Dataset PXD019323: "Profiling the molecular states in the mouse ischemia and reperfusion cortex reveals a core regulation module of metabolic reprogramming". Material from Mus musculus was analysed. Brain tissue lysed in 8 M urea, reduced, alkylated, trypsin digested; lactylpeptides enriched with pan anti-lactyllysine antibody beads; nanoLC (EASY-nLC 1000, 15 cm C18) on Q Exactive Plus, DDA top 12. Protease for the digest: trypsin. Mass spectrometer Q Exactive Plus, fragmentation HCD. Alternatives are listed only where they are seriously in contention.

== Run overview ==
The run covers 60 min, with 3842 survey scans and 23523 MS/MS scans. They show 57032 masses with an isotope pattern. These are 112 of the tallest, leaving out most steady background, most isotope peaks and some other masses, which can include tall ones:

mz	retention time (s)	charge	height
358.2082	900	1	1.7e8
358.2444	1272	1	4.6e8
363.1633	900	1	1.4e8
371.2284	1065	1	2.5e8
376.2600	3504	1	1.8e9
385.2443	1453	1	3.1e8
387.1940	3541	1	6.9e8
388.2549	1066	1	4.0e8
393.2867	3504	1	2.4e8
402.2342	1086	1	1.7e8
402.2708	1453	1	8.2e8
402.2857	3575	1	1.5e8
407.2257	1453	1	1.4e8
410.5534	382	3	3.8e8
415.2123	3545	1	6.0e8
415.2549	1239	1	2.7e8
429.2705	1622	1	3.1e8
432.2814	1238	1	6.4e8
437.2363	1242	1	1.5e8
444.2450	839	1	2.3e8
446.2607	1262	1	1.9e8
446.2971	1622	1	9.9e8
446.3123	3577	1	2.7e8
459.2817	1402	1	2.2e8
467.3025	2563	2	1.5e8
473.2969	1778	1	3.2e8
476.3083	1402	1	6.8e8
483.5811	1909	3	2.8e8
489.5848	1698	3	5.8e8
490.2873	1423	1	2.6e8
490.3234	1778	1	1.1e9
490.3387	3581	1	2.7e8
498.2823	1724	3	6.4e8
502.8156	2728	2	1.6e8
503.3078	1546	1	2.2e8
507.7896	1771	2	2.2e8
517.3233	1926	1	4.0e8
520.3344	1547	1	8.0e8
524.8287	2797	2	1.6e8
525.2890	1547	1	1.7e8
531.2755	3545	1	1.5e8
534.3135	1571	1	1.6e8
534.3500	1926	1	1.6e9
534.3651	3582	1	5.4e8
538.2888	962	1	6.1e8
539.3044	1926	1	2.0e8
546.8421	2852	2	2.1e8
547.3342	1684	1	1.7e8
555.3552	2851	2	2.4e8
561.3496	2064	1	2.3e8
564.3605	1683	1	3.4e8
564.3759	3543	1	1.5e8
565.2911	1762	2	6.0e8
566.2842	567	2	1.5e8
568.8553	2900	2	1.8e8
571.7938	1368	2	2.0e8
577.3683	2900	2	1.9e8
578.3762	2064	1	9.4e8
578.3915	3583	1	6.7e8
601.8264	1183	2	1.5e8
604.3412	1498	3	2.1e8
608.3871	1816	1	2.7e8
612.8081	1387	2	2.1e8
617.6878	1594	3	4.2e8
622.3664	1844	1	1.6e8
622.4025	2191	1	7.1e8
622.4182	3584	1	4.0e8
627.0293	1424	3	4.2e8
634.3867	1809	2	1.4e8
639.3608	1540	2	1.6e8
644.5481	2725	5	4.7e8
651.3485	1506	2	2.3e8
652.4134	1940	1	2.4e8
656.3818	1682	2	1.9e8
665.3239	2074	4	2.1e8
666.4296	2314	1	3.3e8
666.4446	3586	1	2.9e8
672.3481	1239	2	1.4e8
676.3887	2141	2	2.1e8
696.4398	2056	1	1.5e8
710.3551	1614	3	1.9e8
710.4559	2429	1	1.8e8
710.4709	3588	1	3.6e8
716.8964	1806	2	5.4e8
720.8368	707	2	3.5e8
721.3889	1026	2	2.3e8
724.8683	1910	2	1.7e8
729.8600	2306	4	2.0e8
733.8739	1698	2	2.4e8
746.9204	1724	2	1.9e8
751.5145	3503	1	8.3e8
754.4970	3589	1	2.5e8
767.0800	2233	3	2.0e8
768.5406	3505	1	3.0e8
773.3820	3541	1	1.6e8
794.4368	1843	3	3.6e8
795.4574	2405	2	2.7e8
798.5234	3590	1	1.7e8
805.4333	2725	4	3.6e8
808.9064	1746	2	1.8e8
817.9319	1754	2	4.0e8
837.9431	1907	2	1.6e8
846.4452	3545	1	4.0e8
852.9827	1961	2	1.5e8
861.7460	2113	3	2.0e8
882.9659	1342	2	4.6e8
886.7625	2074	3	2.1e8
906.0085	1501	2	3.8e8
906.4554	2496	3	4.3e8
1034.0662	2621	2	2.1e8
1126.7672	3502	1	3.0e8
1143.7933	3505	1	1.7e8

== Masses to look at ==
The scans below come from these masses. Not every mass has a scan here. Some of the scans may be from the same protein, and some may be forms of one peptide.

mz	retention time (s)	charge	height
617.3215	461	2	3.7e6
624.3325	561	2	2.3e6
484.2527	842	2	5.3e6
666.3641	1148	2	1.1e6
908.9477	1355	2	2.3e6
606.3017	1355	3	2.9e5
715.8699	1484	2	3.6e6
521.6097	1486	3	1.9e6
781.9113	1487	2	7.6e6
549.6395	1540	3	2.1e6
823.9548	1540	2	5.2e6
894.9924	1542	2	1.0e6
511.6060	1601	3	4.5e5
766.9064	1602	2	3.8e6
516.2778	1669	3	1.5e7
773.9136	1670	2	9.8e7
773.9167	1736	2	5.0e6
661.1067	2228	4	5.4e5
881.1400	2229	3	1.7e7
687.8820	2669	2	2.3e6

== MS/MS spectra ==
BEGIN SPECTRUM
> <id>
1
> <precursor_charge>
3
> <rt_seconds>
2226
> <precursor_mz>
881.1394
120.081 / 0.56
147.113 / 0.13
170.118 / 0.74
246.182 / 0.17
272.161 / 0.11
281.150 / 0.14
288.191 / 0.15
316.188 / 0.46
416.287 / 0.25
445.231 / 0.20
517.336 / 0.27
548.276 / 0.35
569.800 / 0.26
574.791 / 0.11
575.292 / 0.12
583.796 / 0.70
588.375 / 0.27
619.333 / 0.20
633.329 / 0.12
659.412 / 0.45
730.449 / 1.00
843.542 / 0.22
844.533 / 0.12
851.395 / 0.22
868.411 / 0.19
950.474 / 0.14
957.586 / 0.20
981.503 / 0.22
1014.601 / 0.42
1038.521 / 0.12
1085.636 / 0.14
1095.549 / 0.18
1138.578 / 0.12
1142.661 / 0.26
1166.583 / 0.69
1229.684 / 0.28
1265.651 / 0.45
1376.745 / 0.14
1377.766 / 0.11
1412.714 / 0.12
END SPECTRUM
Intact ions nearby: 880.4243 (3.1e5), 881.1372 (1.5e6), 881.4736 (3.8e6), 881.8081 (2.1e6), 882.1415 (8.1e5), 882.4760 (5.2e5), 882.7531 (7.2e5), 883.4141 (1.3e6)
Call: TK(hib)EQASHLGGAVFSGAGNIAAATGLVK 90%
Protein: Beta-synuclein (Sncb, Q91ZZ3)
Interpreted peaks: 147.113 (y1 +K), 246.182 (y2 +V), 416.287 (y4 +GL), 517.336 (y5 +T), 588.375 (y6 +A), 659.412 (y7 +A), 730.449 (y8 +A), 843.542 (y9 +I), 957.586 (y10 +N), 1014.601 (y11 +G), 1085.636 (y12 +A), 1142.661 (y13 +G), 1229.684 (y14 +S), 1376.745 (y15 +F), 316.188 (b2 +TK(hib)), 445.231 (b3 +E), 868.411 (b7), 981.503 (b8 +L), 1038.521 (b9 +G), 1095.549 (b10 +G), 548.276 (b10^2+), 1166.583 (b11 +A), 583.796 (b11^2+), 1265.651 (b12 +V), 633.329 (b12^2+), 1412.714 (b13 +F), 851.395 (b7-17), 574.791 (b11-18^2+), 288.191 (a2), 272.161 (int TGL), 120.081 (imm(F)), 575.292 (b11-18^2+ isotope)

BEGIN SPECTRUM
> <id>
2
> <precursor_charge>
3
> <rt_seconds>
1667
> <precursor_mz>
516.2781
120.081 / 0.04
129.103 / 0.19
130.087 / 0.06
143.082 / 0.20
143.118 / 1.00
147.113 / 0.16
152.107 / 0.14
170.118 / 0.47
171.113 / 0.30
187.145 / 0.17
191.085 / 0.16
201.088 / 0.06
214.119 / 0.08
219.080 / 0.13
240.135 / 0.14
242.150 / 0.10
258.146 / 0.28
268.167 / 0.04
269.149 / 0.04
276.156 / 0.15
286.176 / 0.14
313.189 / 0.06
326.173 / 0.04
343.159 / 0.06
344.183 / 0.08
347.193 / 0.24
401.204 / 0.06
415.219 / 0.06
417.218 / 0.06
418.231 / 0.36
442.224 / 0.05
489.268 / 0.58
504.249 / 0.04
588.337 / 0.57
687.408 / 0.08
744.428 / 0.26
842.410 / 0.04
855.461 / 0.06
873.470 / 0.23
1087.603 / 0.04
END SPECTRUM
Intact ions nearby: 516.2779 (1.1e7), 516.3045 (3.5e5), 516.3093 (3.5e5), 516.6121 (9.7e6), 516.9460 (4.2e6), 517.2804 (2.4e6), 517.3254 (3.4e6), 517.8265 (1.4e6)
Call: GLSMAK(hib)EGVVAAAEK 90%
Protein: Beta-synuclein (Sncb, Q91ZZ3)
Interpreted peaks: 147.113 (y1 +K), 276.156 (y2 +E), 347.193 (y3 +A), 418.231 (y4 +A), 489.268 (y5 +A), 588.337 (y6 +V), 687.408 (y7 +V), 744.428 (y8 +G), 873.470 (y9 +E), 1087.603 (y10 +K(hib)), 171.113 (b2 +GL), 258.146 (b3 +S), 129.103 (y1-18), 130.087 (y1-17), 401.204 (y4-17), 855.461 (y9-18), 240.135 (b3-18), 842.410 (b8-18), 143.118 (a2), 143.082 (int AA), 191.085 (int SM-28), 201.088 (int AE), 214.119 (int AAA), 219.080 (int SM), 242.150 (int VAA), 286.176 (int AK(hib)), 313.189 (int VAAA), 326.173 (int K(hib)E-18), 343.159 (int AAAE), 344.183 (int K(hib)E), 415.219 (int AK(hib)E), 417.218 (int MAK(hib)), 504.249 (int SMAK(hib))

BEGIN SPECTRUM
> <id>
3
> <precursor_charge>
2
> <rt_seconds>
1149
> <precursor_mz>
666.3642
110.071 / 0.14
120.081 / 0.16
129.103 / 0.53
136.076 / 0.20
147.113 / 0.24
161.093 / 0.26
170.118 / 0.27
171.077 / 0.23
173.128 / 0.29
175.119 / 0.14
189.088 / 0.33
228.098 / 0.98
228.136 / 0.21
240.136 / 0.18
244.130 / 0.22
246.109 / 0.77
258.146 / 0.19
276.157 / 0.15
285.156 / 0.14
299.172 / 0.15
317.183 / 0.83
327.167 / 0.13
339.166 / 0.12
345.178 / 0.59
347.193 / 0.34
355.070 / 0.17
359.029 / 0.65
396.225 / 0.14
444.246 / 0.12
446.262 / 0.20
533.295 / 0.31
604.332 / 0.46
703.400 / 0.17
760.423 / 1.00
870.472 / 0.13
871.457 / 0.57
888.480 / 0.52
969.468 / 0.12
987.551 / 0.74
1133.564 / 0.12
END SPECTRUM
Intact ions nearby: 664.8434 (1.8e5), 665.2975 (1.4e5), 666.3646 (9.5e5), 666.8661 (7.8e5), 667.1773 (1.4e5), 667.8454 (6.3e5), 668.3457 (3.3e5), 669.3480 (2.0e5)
Call: TSGVVQGVASVAEK 99%
Protein: Beta-synuclein (Sncb, Q91ZZ3)
Interpreted peaks: 147.113 (y1 +K), 276.157 (y2 +E), 347.193 (y3 +A), 446.262 (y4 +V), 533.295 (y5 +S), 604.332 (y6 +A), 703.400 (y7 +V), 760.423 (y8 +G), 888.480 (y9 +Q), 987.551 (y10 +V), 189.088 (b2 +TS), 246.109 (b3 +G), 345.178 (b4 +V), 444.246 (b5 +V), 129.103 (y1-18), 258.146 (y2-18), 870.472 (y9-18), 871.457 (y9-17), 171.077 (b2-18), 228.098 (b3-18), 327.167 (b4-18), 161.093 (a2), 317.183 (a4), 228.136 (int VQ), 244.130 (int SGV), 285.156 (int VQG)

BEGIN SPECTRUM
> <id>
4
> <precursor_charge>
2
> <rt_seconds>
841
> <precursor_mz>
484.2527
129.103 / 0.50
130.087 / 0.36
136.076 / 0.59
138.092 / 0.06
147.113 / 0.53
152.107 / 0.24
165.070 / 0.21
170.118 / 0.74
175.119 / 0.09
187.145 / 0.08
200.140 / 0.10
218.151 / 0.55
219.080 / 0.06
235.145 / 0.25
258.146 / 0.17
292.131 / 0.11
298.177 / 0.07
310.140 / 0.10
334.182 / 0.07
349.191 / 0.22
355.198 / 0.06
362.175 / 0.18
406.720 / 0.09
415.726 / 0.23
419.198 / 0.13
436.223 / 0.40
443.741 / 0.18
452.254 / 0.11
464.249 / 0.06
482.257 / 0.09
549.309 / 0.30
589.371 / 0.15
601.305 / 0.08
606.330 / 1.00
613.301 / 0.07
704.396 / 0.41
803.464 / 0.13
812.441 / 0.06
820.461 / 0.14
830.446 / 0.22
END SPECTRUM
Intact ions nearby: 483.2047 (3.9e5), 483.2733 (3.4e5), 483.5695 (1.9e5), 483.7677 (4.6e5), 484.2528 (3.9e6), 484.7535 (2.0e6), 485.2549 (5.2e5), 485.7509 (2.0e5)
Call: M(ox)K(hib)GLSMAK 90%
Protein: Beta-synuclein (Sncb, Q91ZZ3)
Interpreted peaks: 147.113 (y1 +K), 218.151 (y2 +A), 349.191 (y3 +M), 436.223 (y4 +S), 549.309 (y5 +L), 606.330 (y6 +G), 820.461 (y7 +K(hib)), 362.175 (b2 +M(ox)K(hib)), 419.198 (b3 +G), 129.103 (y1-18), 130.087 (y1-17), 200.140 (y2-18), 298.177 (b2-64), 355.198 (b3-64), 601.305 (b5-18), 334.182 (a2), 452.254 (precursor-64^2+), 219.080 (int SM), 258.146 (int GLS)

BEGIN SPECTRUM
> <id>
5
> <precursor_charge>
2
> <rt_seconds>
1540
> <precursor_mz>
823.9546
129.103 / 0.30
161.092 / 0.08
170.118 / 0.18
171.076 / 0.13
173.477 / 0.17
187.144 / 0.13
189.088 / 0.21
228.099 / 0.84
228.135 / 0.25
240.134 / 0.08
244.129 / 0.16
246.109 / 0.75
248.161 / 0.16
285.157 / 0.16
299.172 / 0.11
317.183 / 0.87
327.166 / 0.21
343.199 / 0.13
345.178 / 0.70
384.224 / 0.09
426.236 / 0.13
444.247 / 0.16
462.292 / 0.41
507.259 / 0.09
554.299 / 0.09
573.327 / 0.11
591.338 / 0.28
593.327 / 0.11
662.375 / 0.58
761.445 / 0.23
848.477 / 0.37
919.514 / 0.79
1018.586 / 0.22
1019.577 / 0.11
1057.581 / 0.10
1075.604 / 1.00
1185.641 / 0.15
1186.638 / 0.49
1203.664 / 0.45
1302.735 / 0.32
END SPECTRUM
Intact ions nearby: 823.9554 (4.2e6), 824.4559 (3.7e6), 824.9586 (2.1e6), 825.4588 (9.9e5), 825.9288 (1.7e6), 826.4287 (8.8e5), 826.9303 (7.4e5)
Compared with scan 3, the neutral mass is about 315.18 Da heavier. The peaks in common include scan 3's b2, b3, b4 and b5. Shifted by that mass: scan 3's y1 to 462.292 (y3 here), y2 to 591.338 (y4 here), y3 to 662.375 (y5 here), y4 to 761.445 (y6 here), y5 to 848.477 (y7 here).
Call: TSGVVQGVASVAEK(hib)TK 90%
Protein: Beta-synuclein (Sncb, Q91ZZ3)
Interpreted peaks: 248.161 (y2 +TK), 462.292 (y3 +K(hib)), 591.338 (y4 +E), 662.375 (y5 +A), 761.445 (y6 +V), 848.477 (y7 +S), 919.514 (y8 +A), 1018.586 (y9 +V), 1075.604 (y10 +G), 1203.664 (y11 +Q), 1302.735 (y12 +V), 189.088 (b2 +TS), 246.109 (b3 +G), 345.178 (b4 +V), 444.247 (b5 +V), 129.103 (y1-18), 573.327 (y4-18), 1186.638 (y11-17), 593.327 (y11-18^2+), 171.076 (b2-18), 228.099 (b3-18), 327.166 (b4-18), 426.236 (b5-18), 554.299 (b6-18), 161.092 (a2), 317.183 (a4), 228.135 (int VQ), 244.129 (int SGV), 285.157 (int VQG), 343.199 (int SGVV), 384.224 (int GVVQ)

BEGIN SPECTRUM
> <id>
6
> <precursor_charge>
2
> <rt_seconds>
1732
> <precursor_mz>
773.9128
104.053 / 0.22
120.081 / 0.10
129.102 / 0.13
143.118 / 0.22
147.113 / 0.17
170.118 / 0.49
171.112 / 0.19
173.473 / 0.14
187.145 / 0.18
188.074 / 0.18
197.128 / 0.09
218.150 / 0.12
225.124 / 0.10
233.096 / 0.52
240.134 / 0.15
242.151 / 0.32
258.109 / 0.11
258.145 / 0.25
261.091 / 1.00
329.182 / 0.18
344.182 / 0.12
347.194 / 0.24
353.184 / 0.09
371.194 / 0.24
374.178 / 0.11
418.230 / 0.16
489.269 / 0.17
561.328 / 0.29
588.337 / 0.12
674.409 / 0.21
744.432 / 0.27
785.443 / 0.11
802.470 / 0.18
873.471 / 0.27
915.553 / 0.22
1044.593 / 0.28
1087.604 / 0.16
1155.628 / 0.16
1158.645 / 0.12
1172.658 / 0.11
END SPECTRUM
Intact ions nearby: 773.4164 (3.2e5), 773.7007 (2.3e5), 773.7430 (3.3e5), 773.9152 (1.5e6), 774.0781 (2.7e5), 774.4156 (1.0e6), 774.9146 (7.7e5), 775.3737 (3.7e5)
Same neutral mass as scan 2, in a different charge state. Shared peaks include scan 2's y1, y3, y4, y5, y6, y8, y9 and y10.
Call: GLSMAK(hib)EGVVAAAEK 90%
Protein: Beta-synuclein (Sncb, Q91ZZ3)
Interpreted peaks: 147.113 (y1 +K), 347.194 (y3 +AE), 418.230 (y4 +A), 489.269 (y5 +A), 588.337 (y6 +V), 744.432 (y8 +GV), 873.471 (y9 +E), 1087.604 (y10 +K(hib)), 1158.645 (y11 +A), 171.112 (b2 +GL), 258.145 (b3 +S), 129.102 (y1-18), 329.182 (y3-18), 240.134 (b3-18), 143.118 (a2), 242.151 (int VAA), 104.053 (imm(M))

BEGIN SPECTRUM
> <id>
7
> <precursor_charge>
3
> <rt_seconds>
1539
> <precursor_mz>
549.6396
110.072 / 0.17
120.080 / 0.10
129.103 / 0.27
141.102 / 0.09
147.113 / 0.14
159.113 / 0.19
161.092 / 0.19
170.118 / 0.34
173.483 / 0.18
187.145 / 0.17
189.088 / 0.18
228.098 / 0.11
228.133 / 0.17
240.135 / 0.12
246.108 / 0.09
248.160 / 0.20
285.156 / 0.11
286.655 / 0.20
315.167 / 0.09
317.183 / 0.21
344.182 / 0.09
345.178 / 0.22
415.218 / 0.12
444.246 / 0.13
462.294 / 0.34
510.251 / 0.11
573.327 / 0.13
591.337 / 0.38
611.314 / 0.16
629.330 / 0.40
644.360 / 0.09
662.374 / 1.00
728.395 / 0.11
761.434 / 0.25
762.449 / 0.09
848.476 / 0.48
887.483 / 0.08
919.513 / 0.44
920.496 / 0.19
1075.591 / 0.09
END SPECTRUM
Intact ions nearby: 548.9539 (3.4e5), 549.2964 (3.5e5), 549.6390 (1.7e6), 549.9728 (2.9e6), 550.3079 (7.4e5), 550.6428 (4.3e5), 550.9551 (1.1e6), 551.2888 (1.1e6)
The same neutral mass as scan 5, at another charge and at about the same time. Shared peaks include that scan's b4, b5, y2, y3, y4, y5, y7 and y8.
Call: TSGVVQGVASVAEK(hib)TK 90%
Protein: Beta-synuclein (Sncb, Q91ZZ3)
Interpreted peaks: 147.113 (y1 +K), 248.160 (y2 +T), 462.294 (y3 +K(hib)), 591.337 (y4 +E), 662.374 (y5 +A), 848.476 (y7 +SV), 919.513 (y8 +A), 189.088 (b2 +TS), 246.108 (b3 +G), 345.178 (b4 +V), 444.246 (b5 +V), 629.330 (b7 +QG), 728.395 (b8 +V), 129.103 (y1-18), 573.327 (y4-18), 644.360 (y5-18), 228.098 (b3-18), 611.314 (b7-18), 161.092 (a2), 317.183 (a4), 228.133 (int VQ), 285.156 (int VQG), 315.167 (int GVAS), 344.182 (int EK(hib)), 415.218 (int AEK(hib))

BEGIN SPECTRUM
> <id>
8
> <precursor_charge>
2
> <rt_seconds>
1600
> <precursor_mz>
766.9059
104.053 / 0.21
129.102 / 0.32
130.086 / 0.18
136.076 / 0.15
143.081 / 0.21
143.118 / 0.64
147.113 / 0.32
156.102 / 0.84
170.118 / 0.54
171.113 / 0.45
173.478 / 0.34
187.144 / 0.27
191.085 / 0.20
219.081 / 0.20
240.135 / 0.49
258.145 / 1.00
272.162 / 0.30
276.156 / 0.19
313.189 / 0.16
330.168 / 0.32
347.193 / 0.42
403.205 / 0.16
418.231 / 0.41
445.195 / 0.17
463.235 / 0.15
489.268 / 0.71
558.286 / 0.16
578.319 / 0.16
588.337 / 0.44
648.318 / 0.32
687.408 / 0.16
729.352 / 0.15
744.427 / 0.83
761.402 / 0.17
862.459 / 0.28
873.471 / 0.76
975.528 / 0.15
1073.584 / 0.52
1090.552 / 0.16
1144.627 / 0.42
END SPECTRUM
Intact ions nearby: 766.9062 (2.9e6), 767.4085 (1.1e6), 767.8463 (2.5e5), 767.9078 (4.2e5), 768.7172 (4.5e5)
Compared with scan 6, this peptide measures about 14.01 Da lighter. Recurring here: scan 6's b3, y1, y3, y4, y5, y6, y8 and y9. Moved by the same mass: that scan's y10 to 1073.584, y11 to 1144.627.
Call: GLSMAK(lac)EGVVAAAEK 90%
Protein: Beta-synuclein (Sncb, Q91ZZ3)
Interpreted peaks: 147.113 (y1 +K), 276.156 (y2 +E), 347.193 (y3 +A), 418.231 (y4 +A), 489.268 (y5 +A), 588.337 (y6 +V), 687.408 (y7 +V), 744.427 (y8 +G), 873.471 (y9 +E), 1073.584 (y10 +K(lac)), 1144.627 (y11 +A), 171.113 (b2 +GL), 258.145 (b3 +S), 129.102 (y1-18), 130.086 (y1-17), 330.168 (y3-17), 240.135 (b3-18), 143.118 (a2), 143.081 (int AA), 191.085 (int SM-28), 219.081 (int SM), 272.162 (int AK(lac)), 313.189 (int VAAA), 403.205 (int MAK(lac)), 104.053 (imm(M))

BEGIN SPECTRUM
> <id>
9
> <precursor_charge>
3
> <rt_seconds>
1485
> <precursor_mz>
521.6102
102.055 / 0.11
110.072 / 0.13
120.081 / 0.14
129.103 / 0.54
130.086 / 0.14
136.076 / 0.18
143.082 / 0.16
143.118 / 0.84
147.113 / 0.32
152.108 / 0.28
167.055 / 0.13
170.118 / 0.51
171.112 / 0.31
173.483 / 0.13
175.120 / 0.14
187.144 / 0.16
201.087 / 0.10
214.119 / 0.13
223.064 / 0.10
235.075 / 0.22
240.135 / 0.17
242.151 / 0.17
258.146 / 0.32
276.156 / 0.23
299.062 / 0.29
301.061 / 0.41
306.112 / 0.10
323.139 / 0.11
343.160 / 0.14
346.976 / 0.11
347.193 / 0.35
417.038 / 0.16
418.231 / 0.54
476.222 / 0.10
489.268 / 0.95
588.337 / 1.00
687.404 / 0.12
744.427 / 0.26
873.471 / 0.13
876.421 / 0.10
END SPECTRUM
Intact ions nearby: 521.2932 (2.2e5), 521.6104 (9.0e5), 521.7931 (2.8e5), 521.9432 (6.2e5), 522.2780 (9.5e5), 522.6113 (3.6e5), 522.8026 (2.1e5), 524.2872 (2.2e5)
Against scan 2, this peptide measures about 16.00 Da heavier. Recurring here: that scan's y2, y3, y4, y5, y6, y7, y8 and y9.
Call: GLSM(ox)AK(hib)EGVVAAAEK 90%
Protein: Beta-synuclein (Sncb, Q91ZZ3)
Interpreted peaks: 147.113 (y1 +K), 276.156 (y2 +E), 347.193 (y3 +A), 418.231 (y4 +A), 489.268 (y5 +A), 588.337 (y6 +V), 687.404 (y7 +V), 744.427 (y8 +G), 873.471 (y9 +E), 171.112 (b2 +GL), 258.146 (b3 +S), 476.222 (b5 +M(ox)A), 876.421 (b8 +K(hib)EG), 129.103 (y1-18), 130.086 (y1-17), 240.135 (b3-18), 143.118 (a2), 143.082 (int AA), 201.087 (int AE), 214.119 (int AAA), 235.075 (int SM(ox)), 242.151 (int VAA), 306.112 (int SM(ox)A), 343.160 (int AAAE), 102.055 (imm(E))

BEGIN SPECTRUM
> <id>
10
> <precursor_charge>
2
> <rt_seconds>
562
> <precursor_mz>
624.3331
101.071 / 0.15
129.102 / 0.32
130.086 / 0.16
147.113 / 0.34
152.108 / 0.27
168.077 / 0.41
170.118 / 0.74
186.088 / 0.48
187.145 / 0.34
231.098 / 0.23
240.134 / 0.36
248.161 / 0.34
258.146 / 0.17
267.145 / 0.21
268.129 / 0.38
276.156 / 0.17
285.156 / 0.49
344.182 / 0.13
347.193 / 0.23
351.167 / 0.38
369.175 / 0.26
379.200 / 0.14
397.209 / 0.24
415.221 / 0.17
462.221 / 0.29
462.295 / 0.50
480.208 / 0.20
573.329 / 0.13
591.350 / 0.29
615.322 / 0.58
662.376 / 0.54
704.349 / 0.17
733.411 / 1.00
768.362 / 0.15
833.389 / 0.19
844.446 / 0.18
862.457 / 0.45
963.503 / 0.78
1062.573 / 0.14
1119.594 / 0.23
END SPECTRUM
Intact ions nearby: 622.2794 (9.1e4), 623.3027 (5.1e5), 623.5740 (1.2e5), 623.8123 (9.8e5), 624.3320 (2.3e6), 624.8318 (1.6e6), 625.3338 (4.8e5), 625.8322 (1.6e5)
Call: QGVTEAAEK(hib)TK 90%
Protein: Beta-synuclein (Sncb, Q91ZZ3) (or a close relative)
Interpreted peaks: 147.113 (y1 +K), 248.161 (y2 +T), 462.295 (y3 +K(hib)), 662.376 (y5 +AE), 733.411 (y6 +A), 862.457 (y7 +E), 963.503 (y8 +T), 1062.573 (y9 +V), 1119.594 (y10 +G), 186.088 (b2 +QG), 285.156 (b3 +V), 129.102 (y1-18), 130.086 (y1-17), 573.329 (y4-18), 844.446 (y7-18), 168.077 (b2-18), 267.145 (b3-18), 268.129 (b3-17), 369.175 (b4-17), 768.362 (b8-18), 101.071 (a1), 615.322 (precursor-18^2+), 231.098 (int TE), 240.134 (int GVT-18), 258.146 (int GVT), 344.182 (int EK(hib)), 397.209 (int AEK(hib)-18), 415.221 (int AEK(hib))

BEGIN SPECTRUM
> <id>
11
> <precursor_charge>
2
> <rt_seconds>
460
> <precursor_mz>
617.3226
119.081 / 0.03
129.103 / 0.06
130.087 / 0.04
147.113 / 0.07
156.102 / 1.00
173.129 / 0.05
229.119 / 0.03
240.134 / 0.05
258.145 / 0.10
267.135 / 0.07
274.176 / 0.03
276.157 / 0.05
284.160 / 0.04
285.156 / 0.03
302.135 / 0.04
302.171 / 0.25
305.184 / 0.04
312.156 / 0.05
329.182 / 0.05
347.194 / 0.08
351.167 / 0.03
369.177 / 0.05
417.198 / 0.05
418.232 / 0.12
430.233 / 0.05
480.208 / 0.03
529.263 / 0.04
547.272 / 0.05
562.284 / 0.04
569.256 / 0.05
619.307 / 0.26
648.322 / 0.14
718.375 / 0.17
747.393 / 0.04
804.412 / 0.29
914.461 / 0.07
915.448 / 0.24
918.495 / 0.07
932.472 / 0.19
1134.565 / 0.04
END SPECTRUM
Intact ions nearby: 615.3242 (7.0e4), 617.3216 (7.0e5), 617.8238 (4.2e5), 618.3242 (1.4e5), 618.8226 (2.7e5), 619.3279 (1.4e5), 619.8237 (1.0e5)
Call: TK(lac)QGVTEAAEK 75%
Protein: Beta-synuclein (Sncb, Q91ZZ3) (or a close relative), if the peptide is right
Interpreted peaks: 147.113 (y1 +K), 276.157 (y2 +E), 347.194 (y3 +A), 418.232 (y4 +A), 547.272 (y5 +E), 648.322 (y6 +T), 747.393 (y7 +V), 804.412 (y8 +G), 932.472 (y9 +Q), 302.171 (b2 +TK(lac)), 430.233 (b3 +Q), 129.103 (y1-18), 130.087 (y1-17), 258.145 (y2-18), 329.182 (y3-18), 529.263 (y5-18), 914.461 (y9-18), 915.448 (y9-17), 284.160 (b2-18), 274.176 (a2), 285.156 (int QGV), 302.135 (int TEA)

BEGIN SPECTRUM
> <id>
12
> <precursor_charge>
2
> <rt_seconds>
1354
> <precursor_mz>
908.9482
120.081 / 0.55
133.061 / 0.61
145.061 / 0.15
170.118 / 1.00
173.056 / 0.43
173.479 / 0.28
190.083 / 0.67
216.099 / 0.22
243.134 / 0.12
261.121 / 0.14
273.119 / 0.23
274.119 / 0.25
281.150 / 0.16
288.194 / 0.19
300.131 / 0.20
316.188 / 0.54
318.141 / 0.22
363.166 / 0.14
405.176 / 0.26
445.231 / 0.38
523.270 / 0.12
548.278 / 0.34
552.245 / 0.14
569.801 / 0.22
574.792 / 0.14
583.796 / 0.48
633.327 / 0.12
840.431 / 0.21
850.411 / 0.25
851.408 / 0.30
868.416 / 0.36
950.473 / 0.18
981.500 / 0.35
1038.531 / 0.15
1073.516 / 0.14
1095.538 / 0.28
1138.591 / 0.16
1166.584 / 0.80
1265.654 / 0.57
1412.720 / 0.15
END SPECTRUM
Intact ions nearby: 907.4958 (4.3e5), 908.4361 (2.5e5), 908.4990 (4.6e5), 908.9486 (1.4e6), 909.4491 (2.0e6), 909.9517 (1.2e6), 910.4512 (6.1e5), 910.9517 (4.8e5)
Relative to scan 1, this peptide measures about 824.51 Da lighter. Recurring here: scan 1's b9, b10, b10^2+, b11, b11^2+, b12, b12^2+ and b13. Shifted by that mass: scan 1's y11 to 190.083 (y2 here), y12 to 261.121 (y3 here), y13 to 318.141 (y4 here), y14 to 405.176 (y5 here).
Call: TK(hib)EQASHLGGAVFSGAGN 90%
Protein: Beta-synuclein (Sncb, Q91ZZ3)
Interpreted peaks: 133.061 (y1 +N), 190.083 (y2 +G), 261.121 (y3 +A), 318.141 (y4 +G), 405.176 (y5 +S), 552.245 (y6 +F), 316.188 (b2 +TK(hib)), 445.231 (b3 +E), 868.416 (b7), 981.500 (b8 +L), 1038.531 (b9 +G), 1095.538 (b10 +G), 548.278 (b10^2+), 1166.584 (b11 +A), 583.796 (b11^2+), 1265.654 (b12 +V), 633.327 (b12^2+), 1412.720 (b13 +F), 173.056 (y2-17), 300.131 (y4-18), 850.411 (b7-18), 574.792 (b11-18^2+), 288.194 (a2), 1138.591 (a11), 145.061 (int SG), 216.099 (int SGA), 273.119 (int SGAG), 363.166 (int FSGA), 120.081 (imm(F))

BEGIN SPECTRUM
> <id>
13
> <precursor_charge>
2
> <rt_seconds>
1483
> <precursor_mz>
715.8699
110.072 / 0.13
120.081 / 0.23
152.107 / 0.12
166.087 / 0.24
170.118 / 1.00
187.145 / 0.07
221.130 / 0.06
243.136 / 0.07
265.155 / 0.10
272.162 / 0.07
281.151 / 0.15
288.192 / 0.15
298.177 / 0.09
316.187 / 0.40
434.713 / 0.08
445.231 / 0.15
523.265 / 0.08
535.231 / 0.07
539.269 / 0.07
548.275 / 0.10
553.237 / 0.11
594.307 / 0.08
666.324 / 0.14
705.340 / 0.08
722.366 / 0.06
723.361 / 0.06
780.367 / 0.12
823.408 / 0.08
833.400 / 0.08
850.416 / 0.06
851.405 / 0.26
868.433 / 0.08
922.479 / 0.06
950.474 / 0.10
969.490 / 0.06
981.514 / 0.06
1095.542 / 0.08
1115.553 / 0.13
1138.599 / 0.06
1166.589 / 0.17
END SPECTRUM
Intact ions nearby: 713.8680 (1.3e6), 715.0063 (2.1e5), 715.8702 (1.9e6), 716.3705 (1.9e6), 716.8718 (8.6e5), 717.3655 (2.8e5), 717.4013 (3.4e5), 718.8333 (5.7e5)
Compared with scan 12, this peptide measures about 386.16 Da lighter. Recurring here: that scan's b2, b3, b8, b10, b10^2+ and b11. Shifted by that mass: that scan's y6 to 166.087 (y1 here).
Call: TK(hib)EQASHLGGAVF 90%
Protein: Beta-synuclein (Sncb, Q91ZZ3)
Interpreted peaks: 166.087 (y1 +F), 265.155 (y2 +V), 1115.553 (y11), 316.187 (b2 +TK(hib)), 445.231 (b3 +E), 434.713 (b7^2+), 981.514 (b8 +L), 1095.542 (b10 +GG), 548.275 (b10^2+), 1166.589 (b11 +A), 969.490 (y10-17), 298.177 (b2-18), 850.416 (b7-18), 539.269 (b10-18^2+), 288.192 (a2), 110.072 (imm(H)), 120.081 (imm(F))

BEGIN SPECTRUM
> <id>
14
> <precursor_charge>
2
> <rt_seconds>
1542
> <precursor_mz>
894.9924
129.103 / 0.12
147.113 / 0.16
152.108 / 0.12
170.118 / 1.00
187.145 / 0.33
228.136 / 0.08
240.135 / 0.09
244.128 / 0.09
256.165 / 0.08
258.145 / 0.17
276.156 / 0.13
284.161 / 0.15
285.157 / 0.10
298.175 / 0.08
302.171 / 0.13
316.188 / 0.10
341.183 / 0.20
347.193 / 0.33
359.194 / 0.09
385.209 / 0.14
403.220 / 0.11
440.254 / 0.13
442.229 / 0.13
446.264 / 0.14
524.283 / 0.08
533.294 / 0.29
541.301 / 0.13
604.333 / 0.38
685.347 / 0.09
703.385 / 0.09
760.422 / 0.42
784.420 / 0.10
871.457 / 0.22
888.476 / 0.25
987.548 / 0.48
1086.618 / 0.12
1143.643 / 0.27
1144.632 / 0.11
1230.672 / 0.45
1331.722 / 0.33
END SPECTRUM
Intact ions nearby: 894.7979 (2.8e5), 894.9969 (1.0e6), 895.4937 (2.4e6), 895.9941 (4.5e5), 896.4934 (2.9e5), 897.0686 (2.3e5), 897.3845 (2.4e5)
Against scan 3, this peptide measures about 457.26 Da heavier. Shared peaks include that scan's y2, y3, y4, y5, y6, y8, y9 and y10.
Call: VGSK(hib)TSGVVQGVASVAEK 90%
Protein: Beta-synuclein (Sncb, Q91ZZ3)
Interpreted peaks: 147.113 (y1 +K), 276.156 (y2 +E), 347.193 (y3 +A), 446.264 (y4 +V), 533.294 (y5 +S), 604.333 (y6 +A), 760.422 (y8 +GV), 888.476 (y9 +Q), 987.548 (y10 +V), 1086.618 (y11 +V), 1143.643 (y12 +G), 1230.672 (y13 +S), 1331.722 (y14 +T), 244.128 (b3 +VGS), 258.145 (y2-18), 871.457 (y9-17), 440.254 (b4-18), 541.301 (b5-18), 685.347 (b7-18), 784.420 (b8-18), 129.103 (a2), 228.136 (int VQ), 256.165 (int GVV), 284.161 (int SK(hib)-18), 285.157 (int VQG), 298.175 (int K(hib)T-18), 302.171 (int SK(hib)), 316.188 (int K(hib)T), 341.183 (int GSK(hib)-18), 359.194 (int GSK(hib)), 385.209 (int SK(hib)T-18), 403.220 (int SK(hib)T)

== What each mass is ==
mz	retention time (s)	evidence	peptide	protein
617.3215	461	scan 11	TK(lac)QGVTEAAEK (uncertain)	Sncb (or a close relative), if the peptide is right
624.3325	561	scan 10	QGVTEAAEK(hib)TK	Sncb (or a close relative)
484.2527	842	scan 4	M(ox)K(hib)GLSMAK	Sncb
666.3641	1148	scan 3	TSGVVQGVASVAEK	Sncb
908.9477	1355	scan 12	TK(hib)EQASHLGGAVFSGAGN	Sncb
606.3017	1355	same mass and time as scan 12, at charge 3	TK(hib)EQASHLGGAVFSGAGN	Sncb
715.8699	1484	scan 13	TK(hib)EQASHLGGAVF	Sncb
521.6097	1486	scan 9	GLSM(ox)AK(hib)EGVVAAAEK	Sncb
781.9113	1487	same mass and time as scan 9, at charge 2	GLSM(ox)AK(hib)EGVVAAAEK	Sncb
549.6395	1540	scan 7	TSGVVQGVASVAEK(hib)TK	Sncb
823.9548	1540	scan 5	TSGVVQGVASVAEK(hib)TK	Sncb
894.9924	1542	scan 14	VGSK(hib)TSGVVQGVASVAEK	Sncb
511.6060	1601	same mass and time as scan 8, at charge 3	GLSMAK(lac)EGVVAAAEK	Sncb
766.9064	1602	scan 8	GLSMAK(lac)EGVVAAAEK	Sncb
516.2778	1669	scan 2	GLSMAK(hib)EGVVAAAEK	Sncb
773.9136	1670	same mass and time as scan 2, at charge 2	GLSMAK(hib)EGVVAAAEK	Sncb
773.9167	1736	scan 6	GLSMAK(hib)EGVVAAAEK	Sncb
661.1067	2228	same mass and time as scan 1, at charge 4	TK(hib)EQASHLGGAVFSGAGNIAAATGLVK	Sncb
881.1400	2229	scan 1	TK(hib)EQASHLGGAVFSGAGNIAAATGLVK	Sncb
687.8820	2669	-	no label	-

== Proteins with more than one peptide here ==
- Scans 1, 2, 3, 4, 5, 6, 7, 8, 9, 10, 12, 13 and 14: 9 peptides of Beta-synuclein (Sncb, Q91ZZ3). These scans cover residues 5-21, 24-34 and 40-84 of its 133 residues. 1 of the peptides could also come from a close relative. Scan 11 may belong here too.